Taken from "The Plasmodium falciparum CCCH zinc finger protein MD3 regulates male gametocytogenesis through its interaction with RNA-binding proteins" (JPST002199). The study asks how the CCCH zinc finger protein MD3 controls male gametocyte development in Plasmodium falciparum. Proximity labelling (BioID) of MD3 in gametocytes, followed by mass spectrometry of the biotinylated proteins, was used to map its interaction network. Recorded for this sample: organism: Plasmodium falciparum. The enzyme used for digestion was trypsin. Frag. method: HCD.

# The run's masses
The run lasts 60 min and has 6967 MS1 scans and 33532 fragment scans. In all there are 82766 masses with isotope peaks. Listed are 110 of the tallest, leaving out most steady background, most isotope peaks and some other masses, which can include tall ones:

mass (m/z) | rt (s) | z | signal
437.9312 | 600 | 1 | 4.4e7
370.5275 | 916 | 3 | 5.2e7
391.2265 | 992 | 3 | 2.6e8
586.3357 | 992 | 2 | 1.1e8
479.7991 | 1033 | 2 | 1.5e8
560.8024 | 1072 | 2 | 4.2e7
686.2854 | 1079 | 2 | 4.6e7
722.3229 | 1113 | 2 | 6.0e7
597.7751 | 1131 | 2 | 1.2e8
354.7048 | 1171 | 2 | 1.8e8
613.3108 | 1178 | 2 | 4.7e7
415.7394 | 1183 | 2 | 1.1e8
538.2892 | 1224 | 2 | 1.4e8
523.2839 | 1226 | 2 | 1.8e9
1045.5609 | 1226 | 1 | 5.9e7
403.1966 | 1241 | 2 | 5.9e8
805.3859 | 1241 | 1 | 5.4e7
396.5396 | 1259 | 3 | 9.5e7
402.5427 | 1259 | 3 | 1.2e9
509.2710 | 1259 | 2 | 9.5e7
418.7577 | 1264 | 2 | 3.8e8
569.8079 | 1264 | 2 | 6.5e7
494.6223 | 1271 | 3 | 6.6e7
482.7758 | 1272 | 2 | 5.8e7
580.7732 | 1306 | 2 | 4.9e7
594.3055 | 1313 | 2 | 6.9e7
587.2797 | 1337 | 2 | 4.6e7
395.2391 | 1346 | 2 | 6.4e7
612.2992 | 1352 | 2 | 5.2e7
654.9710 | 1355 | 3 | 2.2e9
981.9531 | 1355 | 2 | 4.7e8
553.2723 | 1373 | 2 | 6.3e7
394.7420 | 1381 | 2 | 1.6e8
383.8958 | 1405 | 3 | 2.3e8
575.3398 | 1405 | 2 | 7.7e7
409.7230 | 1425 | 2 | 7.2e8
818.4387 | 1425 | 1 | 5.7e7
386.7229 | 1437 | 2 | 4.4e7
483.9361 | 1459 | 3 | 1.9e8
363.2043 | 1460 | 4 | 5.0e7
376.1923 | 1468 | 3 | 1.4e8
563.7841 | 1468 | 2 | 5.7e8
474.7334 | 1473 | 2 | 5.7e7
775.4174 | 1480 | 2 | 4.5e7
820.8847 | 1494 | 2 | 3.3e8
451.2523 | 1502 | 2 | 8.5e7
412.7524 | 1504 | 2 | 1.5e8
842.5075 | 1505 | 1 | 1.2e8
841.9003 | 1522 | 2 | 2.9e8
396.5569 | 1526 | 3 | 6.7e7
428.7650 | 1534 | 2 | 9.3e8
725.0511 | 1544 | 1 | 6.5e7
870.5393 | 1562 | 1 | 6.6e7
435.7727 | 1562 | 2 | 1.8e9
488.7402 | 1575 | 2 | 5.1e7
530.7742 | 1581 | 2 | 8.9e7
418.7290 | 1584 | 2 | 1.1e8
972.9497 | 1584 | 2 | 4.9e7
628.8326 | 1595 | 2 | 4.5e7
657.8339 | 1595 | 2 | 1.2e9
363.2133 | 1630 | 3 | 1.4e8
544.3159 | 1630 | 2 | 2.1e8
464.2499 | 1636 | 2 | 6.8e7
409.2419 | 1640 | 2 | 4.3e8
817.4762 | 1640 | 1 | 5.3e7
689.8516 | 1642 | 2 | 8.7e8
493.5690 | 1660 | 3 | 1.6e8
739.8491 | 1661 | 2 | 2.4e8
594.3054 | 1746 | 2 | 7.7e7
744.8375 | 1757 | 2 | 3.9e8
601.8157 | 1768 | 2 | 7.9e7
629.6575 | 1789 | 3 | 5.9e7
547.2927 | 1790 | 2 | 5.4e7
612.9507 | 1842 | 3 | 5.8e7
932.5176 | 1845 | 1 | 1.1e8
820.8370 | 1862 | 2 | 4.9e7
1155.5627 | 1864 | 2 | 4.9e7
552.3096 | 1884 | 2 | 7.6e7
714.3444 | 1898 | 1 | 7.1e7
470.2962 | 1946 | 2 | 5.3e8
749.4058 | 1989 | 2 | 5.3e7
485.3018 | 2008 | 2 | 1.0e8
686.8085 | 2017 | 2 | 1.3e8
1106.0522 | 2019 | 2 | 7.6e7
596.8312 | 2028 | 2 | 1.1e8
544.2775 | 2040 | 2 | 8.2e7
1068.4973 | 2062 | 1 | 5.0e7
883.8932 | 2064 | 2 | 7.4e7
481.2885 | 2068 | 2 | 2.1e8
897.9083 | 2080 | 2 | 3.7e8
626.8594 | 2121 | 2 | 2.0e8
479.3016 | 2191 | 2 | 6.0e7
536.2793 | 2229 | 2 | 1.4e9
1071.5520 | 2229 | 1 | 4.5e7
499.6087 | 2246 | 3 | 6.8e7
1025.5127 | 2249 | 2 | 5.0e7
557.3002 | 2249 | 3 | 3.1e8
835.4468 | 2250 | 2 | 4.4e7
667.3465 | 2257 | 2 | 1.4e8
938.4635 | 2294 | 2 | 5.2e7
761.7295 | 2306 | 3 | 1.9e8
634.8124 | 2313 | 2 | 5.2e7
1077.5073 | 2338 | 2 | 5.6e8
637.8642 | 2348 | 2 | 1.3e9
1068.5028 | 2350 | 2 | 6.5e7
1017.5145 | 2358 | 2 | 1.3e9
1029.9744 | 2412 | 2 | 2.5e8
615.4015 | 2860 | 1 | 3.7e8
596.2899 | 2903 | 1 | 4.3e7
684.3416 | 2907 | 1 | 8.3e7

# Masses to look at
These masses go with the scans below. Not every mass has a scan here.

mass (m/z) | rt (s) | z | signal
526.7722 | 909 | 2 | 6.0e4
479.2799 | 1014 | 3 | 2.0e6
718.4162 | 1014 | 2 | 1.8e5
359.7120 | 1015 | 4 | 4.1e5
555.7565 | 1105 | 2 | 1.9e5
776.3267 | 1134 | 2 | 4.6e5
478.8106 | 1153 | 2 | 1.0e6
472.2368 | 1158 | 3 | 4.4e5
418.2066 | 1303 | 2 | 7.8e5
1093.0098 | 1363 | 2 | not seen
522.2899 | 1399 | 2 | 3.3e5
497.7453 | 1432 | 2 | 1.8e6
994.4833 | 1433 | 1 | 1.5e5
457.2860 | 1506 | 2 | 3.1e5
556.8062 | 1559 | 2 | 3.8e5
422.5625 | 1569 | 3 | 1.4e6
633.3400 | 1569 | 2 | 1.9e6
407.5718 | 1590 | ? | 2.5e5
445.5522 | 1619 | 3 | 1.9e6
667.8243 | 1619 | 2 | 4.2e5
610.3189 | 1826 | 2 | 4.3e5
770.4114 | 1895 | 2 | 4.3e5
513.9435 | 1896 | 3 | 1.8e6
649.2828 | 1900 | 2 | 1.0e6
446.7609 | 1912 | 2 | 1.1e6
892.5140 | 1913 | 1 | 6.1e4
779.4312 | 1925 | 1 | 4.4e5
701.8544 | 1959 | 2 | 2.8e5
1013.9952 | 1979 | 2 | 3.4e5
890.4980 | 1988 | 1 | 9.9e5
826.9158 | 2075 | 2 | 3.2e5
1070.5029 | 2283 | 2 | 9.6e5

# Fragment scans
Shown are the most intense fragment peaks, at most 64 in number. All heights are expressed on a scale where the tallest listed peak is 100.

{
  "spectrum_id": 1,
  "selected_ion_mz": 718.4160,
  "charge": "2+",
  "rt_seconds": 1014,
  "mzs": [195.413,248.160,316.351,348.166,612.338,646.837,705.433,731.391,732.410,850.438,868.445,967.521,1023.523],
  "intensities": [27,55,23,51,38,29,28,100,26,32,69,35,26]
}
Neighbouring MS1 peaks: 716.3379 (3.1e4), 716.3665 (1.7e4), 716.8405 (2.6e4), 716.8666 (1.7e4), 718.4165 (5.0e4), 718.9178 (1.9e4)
Sequences that fit:
* VLKQVHPETGVTK (90%)
Peak identities: 248.16 is y2, 731.39 is y7, 868.45 is y8, 967.52 is y9, 612.34 is y11^2, 705.43 is b6, 850.44 is y8-18

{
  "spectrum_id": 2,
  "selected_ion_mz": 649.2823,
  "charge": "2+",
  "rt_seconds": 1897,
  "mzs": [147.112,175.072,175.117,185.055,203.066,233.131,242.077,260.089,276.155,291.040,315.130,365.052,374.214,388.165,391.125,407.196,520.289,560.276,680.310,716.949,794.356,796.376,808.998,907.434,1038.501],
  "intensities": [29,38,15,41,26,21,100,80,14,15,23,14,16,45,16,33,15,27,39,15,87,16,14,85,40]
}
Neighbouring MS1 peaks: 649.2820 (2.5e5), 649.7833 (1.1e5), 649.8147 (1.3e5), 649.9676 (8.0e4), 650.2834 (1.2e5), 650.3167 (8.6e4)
Sequences that fit:
* DSGMINC[Carbamidomethyl]LMEK (99%)
Peak identities: 147.11 is y1, 276.16 is y2, 407.20 is y3, 520.29 is y4, 680.31 is y5, 794.36 is y6, 907.43 is y7, 203.07 is b2, 260.09 is b3, 391.13 is b4, 185.06 is b2-18, 242.08 is b3-18, 175.07 is a2, 388.17 is INC[Carbamidomethyl] internal

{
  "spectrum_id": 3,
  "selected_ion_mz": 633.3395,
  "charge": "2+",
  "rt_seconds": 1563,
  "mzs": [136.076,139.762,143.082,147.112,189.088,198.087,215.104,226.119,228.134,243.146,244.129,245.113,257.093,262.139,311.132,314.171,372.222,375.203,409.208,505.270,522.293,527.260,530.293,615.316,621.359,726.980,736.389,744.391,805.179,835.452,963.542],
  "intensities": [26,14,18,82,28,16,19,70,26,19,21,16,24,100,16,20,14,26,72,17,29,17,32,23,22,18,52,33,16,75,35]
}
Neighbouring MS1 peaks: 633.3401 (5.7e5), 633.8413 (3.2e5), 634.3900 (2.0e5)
Sequences that fit:
* STNKVDVIFDK (99%)
Peak identities: 147.11 is y1, 262.14 is y2, 409.21 is y3, 522.29 is y4, 621.36 is y5, 736.39 is y6, 835.45 is y7, 963.54 is y8, 189.09 is b2, 530.29 is b5, 744.39 is b7, 244.13 is y2-18, 245.11 is y2-17, 505.27 is y4-17, 215.10 is VD internal, 243.15 is NK internal, 314.17 is VDV internal

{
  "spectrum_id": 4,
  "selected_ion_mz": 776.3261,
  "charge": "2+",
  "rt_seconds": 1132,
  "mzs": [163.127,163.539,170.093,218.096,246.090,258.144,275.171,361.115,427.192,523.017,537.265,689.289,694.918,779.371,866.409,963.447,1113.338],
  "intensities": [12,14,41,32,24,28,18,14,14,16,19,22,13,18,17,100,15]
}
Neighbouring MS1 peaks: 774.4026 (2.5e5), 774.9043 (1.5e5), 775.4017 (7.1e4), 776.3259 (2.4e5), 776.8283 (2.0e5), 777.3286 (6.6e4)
Sequences that fit:
* NMDNNPSNQFDQK (99%)
Peak identities: 275.17 is y2, 537.27 is y4, 779.37 is y6, 866.41 is y7, 963.45 is y8, 246.09 is b2, 361.12 is b3, 258.14 is y2-17, 218.10 is a2, 427.19 is PSNQ internal, 689.29 is PSNQFD internal

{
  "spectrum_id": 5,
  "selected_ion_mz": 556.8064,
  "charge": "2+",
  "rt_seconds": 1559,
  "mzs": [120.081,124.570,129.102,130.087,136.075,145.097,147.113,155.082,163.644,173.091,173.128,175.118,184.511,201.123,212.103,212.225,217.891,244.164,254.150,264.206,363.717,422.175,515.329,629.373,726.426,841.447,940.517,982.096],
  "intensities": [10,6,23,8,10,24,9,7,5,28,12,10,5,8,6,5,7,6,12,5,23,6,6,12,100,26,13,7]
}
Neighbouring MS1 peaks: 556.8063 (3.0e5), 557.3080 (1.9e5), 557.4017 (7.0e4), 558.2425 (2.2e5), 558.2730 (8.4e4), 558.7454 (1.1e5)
Sequences that fit:
* KEEPRTPQK (65%)
Peak identities: 147.11 is y1, 629.37 is y5, 726.43 is y6, 363.72 is y6^2, 129.10 is y1-18, 130.09 is y1-17

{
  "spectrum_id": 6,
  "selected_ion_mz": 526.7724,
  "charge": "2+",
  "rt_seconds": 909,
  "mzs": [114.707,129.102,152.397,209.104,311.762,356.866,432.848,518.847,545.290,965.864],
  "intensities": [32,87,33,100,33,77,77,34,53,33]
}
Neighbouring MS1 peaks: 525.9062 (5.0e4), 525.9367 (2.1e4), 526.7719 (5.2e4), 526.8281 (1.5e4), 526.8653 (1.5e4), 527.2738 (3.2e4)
Sequences that fit:
* AHGELPETAK (60%)
Peak identities: 545.29 is y5, 209.10 is b2, 129.10 is y1-18

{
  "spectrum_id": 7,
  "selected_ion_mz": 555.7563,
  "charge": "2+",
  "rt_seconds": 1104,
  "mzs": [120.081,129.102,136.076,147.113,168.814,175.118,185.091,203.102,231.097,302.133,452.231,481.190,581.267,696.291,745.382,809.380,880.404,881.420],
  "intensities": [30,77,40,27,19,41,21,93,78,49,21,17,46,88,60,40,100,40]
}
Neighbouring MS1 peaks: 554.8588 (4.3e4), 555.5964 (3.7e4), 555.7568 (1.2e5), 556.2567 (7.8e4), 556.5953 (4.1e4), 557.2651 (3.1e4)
Sequences that fit:
* TEAIDEYNR (99%)
Peak identities: 175.12 is y1, 452.23 is y3, 581.27 is y4, 696.29 is y5, 809.38 is y6, 880.40 is y7, 231.10 is b2, 302.13 is b3, 203.10 is a2, 136.08 is immonium Y

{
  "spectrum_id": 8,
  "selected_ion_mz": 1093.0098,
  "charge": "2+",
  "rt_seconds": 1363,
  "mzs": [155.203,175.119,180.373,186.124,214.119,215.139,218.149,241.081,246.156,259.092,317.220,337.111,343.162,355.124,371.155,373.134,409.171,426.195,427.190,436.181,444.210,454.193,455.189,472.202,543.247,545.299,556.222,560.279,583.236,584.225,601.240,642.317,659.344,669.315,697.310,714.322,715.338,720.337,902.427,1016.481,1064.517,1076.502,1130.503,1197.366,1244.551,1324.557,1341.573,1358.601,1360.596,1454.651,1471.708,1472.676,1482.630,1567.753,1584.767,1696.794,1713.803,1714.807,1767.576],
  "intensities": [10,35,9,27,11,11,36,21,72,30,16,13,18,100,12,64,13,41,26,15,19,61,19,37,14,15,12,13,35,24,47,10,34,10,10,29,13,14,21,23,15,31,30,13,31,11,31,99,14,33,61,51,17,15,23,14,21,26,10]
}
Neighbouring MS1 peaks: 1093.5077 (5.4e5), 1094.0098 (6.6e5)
Sequences that fit:
* EENVEIINNNNNENNNVAK (99%)
Peak identities: 218.15 is y2, 317.22 is y3, 545.30 is y5, 659.34 is y6, 902.43 is y8, 1016.48 is y9, 1130.50 is y10, 1244.55 is y11, 1358.60 is y12, 1471.71 is y13, 1584.77 is y14, 1713.80 is y15, 259.09 is b2, 373.13 is b3, 472.20 is b4, 601.24 is b5, 714.32 is b6, 642.32 is y6-17, 1341.57 is y12-17, 1454.65 is y13-17, 1567.75 is y14-17, 1696.79 is y15-17, 241.08 is b2-18, 355.12 is b3-18, 454.19 is b4-18, 583.24 is b5-18, 584.23 is b5-17, 697.31 is b6-17, 444.21 is a4, 186.12 is NV-28 internal, 214.12 is NV internal, 343.16 is ENV internal, 1714.81 is y15 iso1

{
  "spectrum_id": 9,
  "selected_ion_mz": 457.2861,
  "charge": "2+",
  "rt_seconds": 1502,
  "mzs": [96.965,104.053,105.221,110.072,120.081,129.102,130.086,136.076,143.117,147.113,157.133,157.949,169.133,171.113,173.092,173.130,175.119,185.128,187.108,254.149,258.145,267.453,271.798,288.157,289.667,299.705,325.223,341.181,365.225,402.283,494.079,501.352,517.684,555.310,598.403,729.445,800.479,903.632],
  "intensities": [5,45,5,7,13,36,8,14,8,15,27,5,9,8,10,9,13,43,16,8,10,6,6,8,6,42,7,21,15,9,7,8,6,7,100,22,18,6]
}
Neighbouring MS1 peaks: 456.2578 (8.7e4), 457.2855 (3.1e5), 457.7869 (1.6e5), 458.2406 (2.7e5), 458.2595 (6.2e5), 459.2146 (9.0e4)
Sequences that fit:
* LAMPVKVR (99%)
Peak identities: 175.12 is y1, 402.28 is y3, 501.35 is y4, 598.40 is y5, 299.71 is y5^2, 729.45 is y6, 365.23 is y6^2, 800.48 is y7, 185.13 is b2, 157.13 is a2, 325.22 is PVK internal, 104.05 is immonium M

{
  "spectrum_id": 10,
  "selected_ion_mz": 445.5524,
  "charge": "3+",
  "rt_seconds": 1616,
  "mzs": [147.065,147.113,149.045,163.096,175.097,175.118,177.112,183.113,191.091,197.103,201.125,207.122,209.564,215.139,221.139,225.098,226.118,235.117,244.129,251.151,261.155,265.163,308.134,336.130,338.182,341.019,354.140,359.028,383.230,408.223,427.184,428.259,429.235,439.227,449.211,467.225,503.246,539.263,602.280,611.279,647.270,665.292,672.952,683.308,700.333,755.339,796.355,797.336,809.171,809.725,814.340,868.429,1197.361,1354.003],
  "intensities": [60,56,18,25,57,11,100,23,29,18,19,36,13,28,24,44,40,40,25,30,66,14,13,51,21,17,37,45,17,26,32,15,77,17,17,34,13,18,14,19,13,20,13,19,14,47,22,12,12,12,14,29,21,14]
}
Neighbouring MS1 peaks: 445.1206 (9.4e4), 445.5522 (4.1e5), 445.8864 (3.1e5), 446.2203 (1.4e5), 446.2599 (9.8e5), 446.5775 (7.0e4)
Sequences that fit:
* IESHLSEMFNK (99%)
Peak identities: 147.11 is y1, 261.16 is y2, 408.22 is y3, 539.26 is y4, 755.34 is y6, 868.43 is y7, 503.25 is y8^2, 611.28 is y10^2, 467.23 is b4, 244.13 is y2-17, 602.28 is y10-18^2, 449.21 is b4-18, 215.14 is a2, 439.23 is a4, 336.13 is ESH-18 internal, 338.18 is SHL internal, 354.14 is ESH internal

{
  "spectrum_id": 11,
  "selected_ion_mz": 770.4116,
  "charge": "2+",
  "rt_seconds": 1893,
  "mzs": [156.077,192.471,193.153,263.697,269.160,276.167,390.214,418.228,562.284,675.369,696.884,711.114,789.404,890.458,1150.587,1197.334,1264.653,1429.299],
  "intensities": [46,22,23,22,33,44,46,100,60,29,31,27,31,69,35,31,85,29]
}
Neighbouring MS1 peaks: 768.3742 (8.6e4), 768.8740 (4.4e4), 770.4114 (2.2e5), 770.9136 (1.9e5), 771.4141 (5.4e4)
Sequences that fit:
* FKNFLTNIGSPSSK (99%)
Peak identities: 418.23 is y4, 562.28 is y6, 675.37 is y7, 789.40 is y8, 890.46 is y9, 1264.65 is y12, 696.88 is y13^2, 276.17 is b2, 390.21 is b3

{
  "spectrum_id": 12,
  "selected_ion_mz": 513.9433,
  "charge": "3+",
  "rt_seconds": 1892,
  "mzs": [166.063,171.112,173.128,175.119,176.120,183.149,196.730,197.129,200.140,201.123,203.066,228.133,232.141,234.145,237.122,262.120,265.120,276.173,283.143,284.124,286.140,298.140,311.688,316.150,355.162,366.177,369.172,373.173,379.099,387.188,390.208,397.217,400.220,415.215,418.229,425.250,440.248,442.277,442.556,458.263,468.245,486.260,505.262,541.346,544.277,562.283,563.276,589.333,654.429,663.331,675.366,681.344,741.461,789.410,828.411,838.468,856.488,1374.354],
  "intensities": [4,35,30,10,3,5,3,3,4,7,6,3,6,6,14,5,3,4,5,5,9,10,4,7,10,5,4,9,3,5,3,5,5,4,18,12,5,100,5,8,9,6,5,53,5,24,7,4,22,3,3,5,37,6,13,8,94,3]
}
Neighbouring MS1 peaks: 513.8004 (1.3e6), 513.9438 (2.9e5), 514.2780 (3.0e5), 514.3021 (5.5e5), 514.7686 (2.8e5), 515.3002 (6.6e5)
Same neutral mass as scan 11, in a different charge state and at about the same time. Recurring here: scan 11's b2, y4, y6, y7 and y8.
Sequences that fit:
* FKNFLTNIGSPSSK (90%)
Peak identities: 234.15 is y2, 418.23 is y4, 505.26 is y5, 562.28 is y6, 675.37 is y7, 789.41 is y8, 276.17 is b2, 400.22 is y4-18, 544.28 is y6-18
Probably mixed in: AVDSLVPIGR/2 at m/z 513.80, with 171.11 is b2, 175.12 is y1, 232.14 is y2, 286.14 is b3, 373.17 is b4, 442.28 is y4, 541.35 is y5, 654.43 is y6, 741.46 is y7, 856.49 is y8

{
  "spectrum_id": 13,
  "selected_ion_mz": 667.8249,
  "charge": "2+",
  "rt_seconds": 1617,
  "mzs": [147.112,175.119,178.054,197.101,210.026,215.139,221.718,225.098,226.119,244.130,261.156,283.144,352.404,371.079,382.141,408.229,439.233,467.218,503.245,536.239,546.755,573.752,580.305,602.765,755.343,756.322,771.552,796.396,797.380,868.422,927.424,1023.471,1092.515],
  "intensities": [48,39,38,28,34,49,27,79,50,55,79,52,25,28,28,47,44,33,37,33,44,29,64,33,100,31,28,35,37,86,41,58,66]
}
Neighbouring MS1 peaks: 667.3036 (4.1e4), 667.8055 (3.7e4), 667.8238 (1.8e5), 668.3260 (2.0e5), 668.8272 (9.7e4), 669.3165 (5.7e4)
Same neutral mass as scan 10, at another charge and at about the same time. The peaks in common include scan 10's b4, y1, y2, y3, y6, y7 and y8^2.
Sequences that fit:
* IESHLSEMFNK (99%)
Peak identities: 147.11 is y1, 261.16 is y2, 408.23 is y3, 755.34 is y6, 868.42 is y7, 503.25 is y8^2, 1092.52 is y9, 546.76 is y9^2, 467.22 is b4, 580.31 is b5, 796.40 is b7, 927.42 is b8, 244.13 is y2-17, 602.77 is y10-17^2, 215.14 is a2, 439.23 is a4, 197.10 is SH-28 internal, 225.10 is SH internal

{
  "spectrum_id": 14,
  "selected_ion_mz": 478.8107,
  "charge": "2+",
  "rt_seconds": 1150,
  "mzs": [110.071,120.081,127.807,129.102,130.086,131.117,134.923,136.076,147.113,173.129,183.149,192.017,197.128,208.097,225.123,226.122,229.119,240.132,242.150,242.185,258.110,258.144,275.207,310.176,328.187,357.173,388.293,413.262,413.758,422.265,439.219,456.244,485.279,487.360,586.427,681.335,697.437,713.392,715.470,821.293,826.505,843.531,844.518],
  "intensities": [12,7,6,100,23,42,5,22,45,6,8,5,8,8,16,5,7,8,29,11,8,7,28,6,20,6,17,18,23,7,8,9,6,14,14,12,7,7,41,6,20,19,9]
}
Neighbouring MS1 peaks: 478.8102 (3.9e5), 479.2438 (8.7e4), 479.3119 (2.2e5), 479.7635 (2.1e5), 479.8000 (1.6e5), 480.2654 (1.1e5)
Sequences that fit:
* IQEVVIKK (99%)
Peak identities: 147.11 is y1, 275.21 is y2, 388.29 is y3, 487.36 is y4, 586.43 is y5, 715.47 is y6, 843.53 is y7, 422.27 is y7^2, 242.15 is b2, 129.10 is y1-18, 130.09 is y1-17, 826.51 is y7-17, 413.26 is y7-18^2, 413.76 is y7-17^2, 225.12 is b2-17, 229.12 is EV internal, 242.19 is IK internal, 258.11 is QE internal, 310.18 is EVV-18 internal, 328.19 is EVV internal, 456.24 is QEVV internal

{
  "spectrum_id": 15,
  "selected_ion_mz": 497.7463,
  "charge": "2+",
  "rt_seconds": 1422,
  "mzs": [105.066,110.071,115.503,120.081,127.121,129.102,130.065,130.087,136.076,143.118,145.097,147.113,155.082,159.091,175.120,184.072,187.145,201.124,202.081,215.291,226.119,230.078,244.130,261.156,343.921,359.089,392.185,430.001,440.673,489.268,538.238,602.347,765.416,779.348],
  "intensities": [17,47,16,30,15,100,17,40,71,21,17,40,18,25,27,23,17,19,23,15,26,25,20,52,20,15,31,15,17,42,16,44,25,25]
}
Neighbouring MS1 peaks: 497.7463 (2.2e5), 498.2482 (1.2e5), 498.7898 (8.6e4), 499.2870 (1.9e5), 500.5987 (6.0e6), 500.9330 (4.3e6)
Sequences that fit:
* NDYIDINK (99%)
Peak identities: 147.11 is y1, 261.16 is y2, 489.27 is y4, 602.35 is y5, 765.42 is y6, 230.08 is b2, 129.10 is y1-18, 130.09 is y1-17, 244.13 is y2-17, 202.08 is a2, 392.19 is DYI internal, 136.08 is immonium Y

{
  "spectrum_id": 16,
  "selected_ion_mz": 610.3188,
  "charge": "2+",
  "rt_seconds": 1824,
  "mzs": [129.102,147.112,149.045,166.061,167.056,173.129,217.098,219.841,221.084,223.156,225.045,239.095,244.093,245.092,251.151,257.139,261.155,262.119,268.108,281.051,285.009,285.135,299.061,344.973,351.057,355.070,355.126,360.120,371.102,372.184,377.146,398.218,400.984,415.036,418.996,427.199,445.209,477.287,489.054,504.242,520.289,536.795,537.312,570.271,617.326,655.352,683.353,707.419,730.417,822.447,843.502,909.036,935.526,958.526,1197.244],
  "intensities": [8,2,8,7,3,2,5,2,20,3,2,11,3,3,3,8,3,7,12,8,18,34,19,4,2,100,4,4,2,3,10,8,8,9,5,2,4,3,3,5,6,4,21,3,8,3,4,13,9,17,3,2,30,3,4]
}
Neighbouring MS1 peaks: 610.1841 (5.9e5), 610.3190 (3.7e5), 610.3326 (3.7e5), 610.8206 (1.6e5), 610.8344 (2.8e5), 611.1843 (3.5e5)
Sequences that fit:
* FNDILLNENK (90%)
Peak identities: 147.11 is y1, 261.16 is y2, 504.24 is y4, 617.33 is y5, 730.42 is y6, 843.50 is y7, 958.53 is y8, 536.80 is y9^2, 262.12 is b2, 377.15 is b3, 129.10 is y1-18, 372.18 is y3-18, 245.09 is b2-17, 360.12 is b3-17
Probably mixed in: FHLDGIPPAPR/2 at m/z 610.33, with 285.14 is b2, 398.22 is b3, 537.31 is y5, 570.27 is b5, 683.35 is b6, 707.42 is y7, 822.45 is y8

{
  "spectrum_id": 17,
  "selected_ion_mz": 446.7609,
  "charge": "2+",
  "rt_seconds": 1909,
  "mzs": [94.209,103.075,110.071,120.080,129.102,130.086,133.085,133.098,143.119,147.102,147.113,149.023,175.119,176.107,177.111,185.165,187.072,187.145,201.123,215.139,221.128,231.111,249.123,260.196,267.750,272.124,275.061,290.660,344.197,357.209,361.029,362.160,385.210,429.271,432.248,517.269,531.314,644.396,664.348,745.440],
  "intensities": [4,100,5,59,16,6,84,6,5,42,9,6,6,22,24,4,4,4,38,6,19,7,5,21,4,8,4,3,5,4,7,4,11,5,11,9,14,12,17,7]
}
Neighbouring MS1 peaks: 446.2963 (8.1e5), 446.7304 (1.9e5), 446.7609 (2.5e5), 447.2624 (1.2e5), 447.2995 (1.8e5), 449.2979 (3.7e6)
Sequences that fit:
* FTIVGDIK (99%)
Peak identities: 147.11 is y1, 260.20 is y2, 432.25 is y4, 531.31 is y5, 644.40 is y6, 745.44 is y7, 249.12 is b2, 129.10 is y1-18, 130.09 is y1-17, 357.21 is y3-18, 231.11 is b2-18, 344.20 is b3-18, 221.13 is a2, 272.12 is VGD internal, 385.21 is IVGD internal, 120.08 is immonium F

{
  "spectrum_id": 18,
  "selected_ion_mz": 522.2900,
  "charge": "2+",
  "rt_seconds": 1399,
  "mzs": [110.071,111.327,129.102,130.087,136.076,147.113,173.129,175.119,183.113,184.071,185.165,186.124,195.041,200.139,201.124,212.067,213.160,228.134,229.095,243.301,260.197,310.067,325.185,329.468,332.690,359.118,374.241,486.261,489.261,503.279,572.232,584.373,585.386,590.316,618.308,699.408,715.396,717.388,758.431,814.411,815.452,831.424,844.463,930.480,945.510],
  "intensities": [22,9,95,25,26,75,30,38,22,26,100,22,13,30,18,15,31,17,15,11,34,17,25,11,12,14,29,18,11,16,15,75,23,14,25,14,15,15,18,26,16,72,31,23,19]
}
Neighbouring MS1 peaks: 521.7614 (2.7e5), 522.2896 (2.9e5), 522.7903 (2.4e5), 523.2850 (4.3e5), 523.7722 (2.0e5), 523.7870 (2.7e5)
Sequences that fit:
* IVNVDQDIK (99%)
Peak identities: 147.11 is y1, 260.20 is y2, 503.28 is y4, 618.31 is y5, 717.39 is y6, 831.42 is y7, 930.48 is y8, 213.16 is b2, 129.10 is y1-18, 130.09 is y1-17, 486.26 is y4-17, 185.17 is a2, 359.12 is DQD internal

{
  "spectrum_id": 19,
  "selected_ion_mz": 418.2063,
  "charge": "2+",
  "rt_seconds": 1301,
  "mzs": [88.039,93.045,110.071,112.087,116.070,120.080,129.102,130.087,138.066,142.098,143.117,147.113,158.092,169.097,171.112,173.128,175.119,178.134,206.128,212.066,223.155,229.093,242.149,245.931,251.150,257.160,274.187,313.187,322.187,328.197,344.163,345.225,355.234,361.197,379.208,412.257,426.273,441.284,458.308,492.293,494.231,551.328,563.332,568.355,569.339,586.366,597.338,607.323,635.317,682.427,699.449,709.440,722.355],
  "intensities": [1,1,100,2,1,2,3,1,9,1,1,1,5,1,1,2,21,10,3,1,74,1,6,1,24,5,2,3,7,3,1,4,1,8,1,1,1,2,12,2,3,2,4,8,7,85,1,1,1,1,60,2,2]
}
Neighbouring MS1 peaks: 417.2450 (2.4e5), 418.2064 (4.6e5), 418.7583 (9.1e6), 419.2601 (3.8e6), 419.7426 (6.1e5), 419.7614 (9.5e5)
Sequences that fit:
* NNLGDFR (80%)
* NNLDGFR (5%)
Peak identities (first sequence): 175.12 is y1, 322.19 is y2, 494.23 is y4, 607.32 is y5, 229.09 is b2, 158.09 is y1-17, 212.07 is b2-17, 88.04 is immonium D, 112.09 is immonium R-17, 120.08 is immonium F
Probably mixed in: HLQLAVR/2 at m/z 418.76, with 251.15 is b2, 274.19 is y2, 345.23 is y3, 379.21 is b3, 458.31 is y4, 492.29 is b4, 563.33 is b5, 586.37 is y5, 699.45 is y6

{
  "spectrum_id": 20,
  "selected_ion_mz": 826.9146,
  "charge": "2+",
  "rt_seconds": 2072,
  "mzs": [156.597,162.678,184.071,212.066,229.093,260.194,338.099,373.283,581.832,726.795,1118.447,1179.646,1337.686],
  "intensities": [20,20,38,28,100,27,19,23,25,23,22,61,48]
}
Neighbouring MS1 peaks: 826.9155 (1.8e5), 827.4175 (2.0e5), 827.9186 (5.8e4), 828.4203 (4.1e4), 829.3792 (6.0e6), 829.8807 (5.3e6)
Sequences that fit:
* NNSSAGSNSFSNILLK (90%)
Peak identities: 260.19 is y2, 373.28 is y3, 1179.65 is y11, 1337.69 is y13, 229.09 is b2, 212.07 is b2-17

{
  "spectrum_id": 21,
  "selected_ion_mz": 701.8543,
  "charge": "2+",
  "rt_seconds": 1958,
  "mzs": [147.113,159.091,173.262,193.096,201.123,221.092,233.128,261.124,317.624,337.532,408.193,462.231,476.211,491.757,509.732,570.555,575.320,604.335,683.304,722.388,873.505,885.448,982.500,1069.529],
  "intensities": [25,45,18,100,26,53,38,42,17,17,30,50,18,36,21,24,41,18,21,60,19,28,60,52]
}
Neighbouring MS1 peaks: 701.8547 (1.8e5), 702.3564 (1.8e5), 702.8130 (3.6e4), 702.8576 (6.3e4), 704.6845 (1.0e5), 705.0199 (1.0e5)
Sequences that fit:
* GYISPYFINNSK (99%)
Peak identities: 147.11 is y1, 462.23 is y4, 575.32 is y5, 722.39 is y6, 885.45 is y7, 982.50 is y8, 491.76 is y8^2, 1069.53 is y9, 221.09 is b2, 193.10 is a2, 201.12 is IS internal, 233.13 is PY-28 internal, 261.12 is PY internal, 408.19 is PYF internal

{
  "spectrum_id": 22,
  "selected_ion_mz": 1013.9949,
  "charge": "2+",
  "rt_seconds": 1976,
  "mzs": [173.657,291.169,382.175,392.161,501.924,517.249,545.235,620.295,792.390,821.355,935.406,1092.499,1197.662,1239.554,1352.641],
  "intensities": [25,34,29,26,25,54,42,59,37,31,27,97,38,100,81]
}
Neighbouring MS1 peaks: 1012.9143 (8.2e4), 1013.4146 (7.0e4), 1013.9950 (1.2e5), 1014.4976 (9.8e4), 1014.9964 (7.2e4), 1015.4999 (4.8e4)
Sequences that fit:
* LGNNYIIFGQDTAGSGQSGK (90%)
Peak identities: 291.17 is y3, 620.30 is y7, 792.39 is y9, 1092.50 is y12, 1239.55 is y13, 1352.64 is y14, 382.18 is b4-17, 545.24 is b5-17

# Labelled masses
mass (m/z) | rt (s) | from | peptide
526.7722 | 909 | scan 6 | AHGELPETAK (uncertain)
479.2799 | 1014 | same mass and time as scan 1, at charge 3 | VLKQVHPETGVTK
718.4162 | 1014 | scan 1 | VLKQVHPETGVTK
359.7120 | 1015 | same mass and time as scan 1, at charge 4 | VLKQVHPETGVTK
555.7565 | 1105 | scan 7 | TEAIDEYNR
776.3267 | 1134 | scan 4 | NMDNNPSNQFDQK
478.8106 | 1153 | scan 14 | IQEVVIKK
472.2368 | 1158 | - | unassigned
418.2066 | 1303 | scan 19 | NNLGDFR (uncertain)
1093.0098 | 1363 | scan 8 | EENVEIINNNNNENNNVAK
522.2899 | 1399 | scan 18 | IVNVDQDIK
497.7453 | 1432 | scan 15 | NDYIDINK
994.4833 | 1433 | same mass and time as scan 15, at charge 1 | NDYIDINK
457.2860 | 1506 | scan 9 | LAMPVKVR
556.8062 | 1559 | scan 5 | KEEPRTPQK (uncertain)
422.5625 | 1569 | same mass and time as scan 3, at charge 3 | STNKVDVIFDK
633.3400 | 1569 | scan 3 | STNKVDVIFDK
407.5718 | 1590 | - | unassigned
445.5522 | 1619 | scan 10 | IESHLSEMFNK
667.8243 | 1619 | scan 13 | IESHLSEMFNK
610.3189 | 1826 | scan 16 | FNDILLNENK
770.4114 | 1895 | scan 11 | FKNFLTNIGSPSSK
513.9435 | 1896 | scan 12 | FKNFLTNIGSPSSK
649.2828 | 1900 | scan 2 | DSGMINC[Carbamidomethyl]LMEK
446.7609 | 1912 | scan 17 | FTIVGDIK
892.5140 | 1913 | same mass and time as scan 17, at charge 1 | FTIVGDIK
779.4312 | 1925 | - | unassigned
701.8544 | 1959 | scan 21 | GYISPYFINNSK
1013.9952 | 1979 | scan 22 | LGNNYIIFGQDTAGSGQSGK
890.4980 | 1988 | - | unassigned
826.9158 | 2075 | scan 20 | NNSSAGSNSFSNILLK
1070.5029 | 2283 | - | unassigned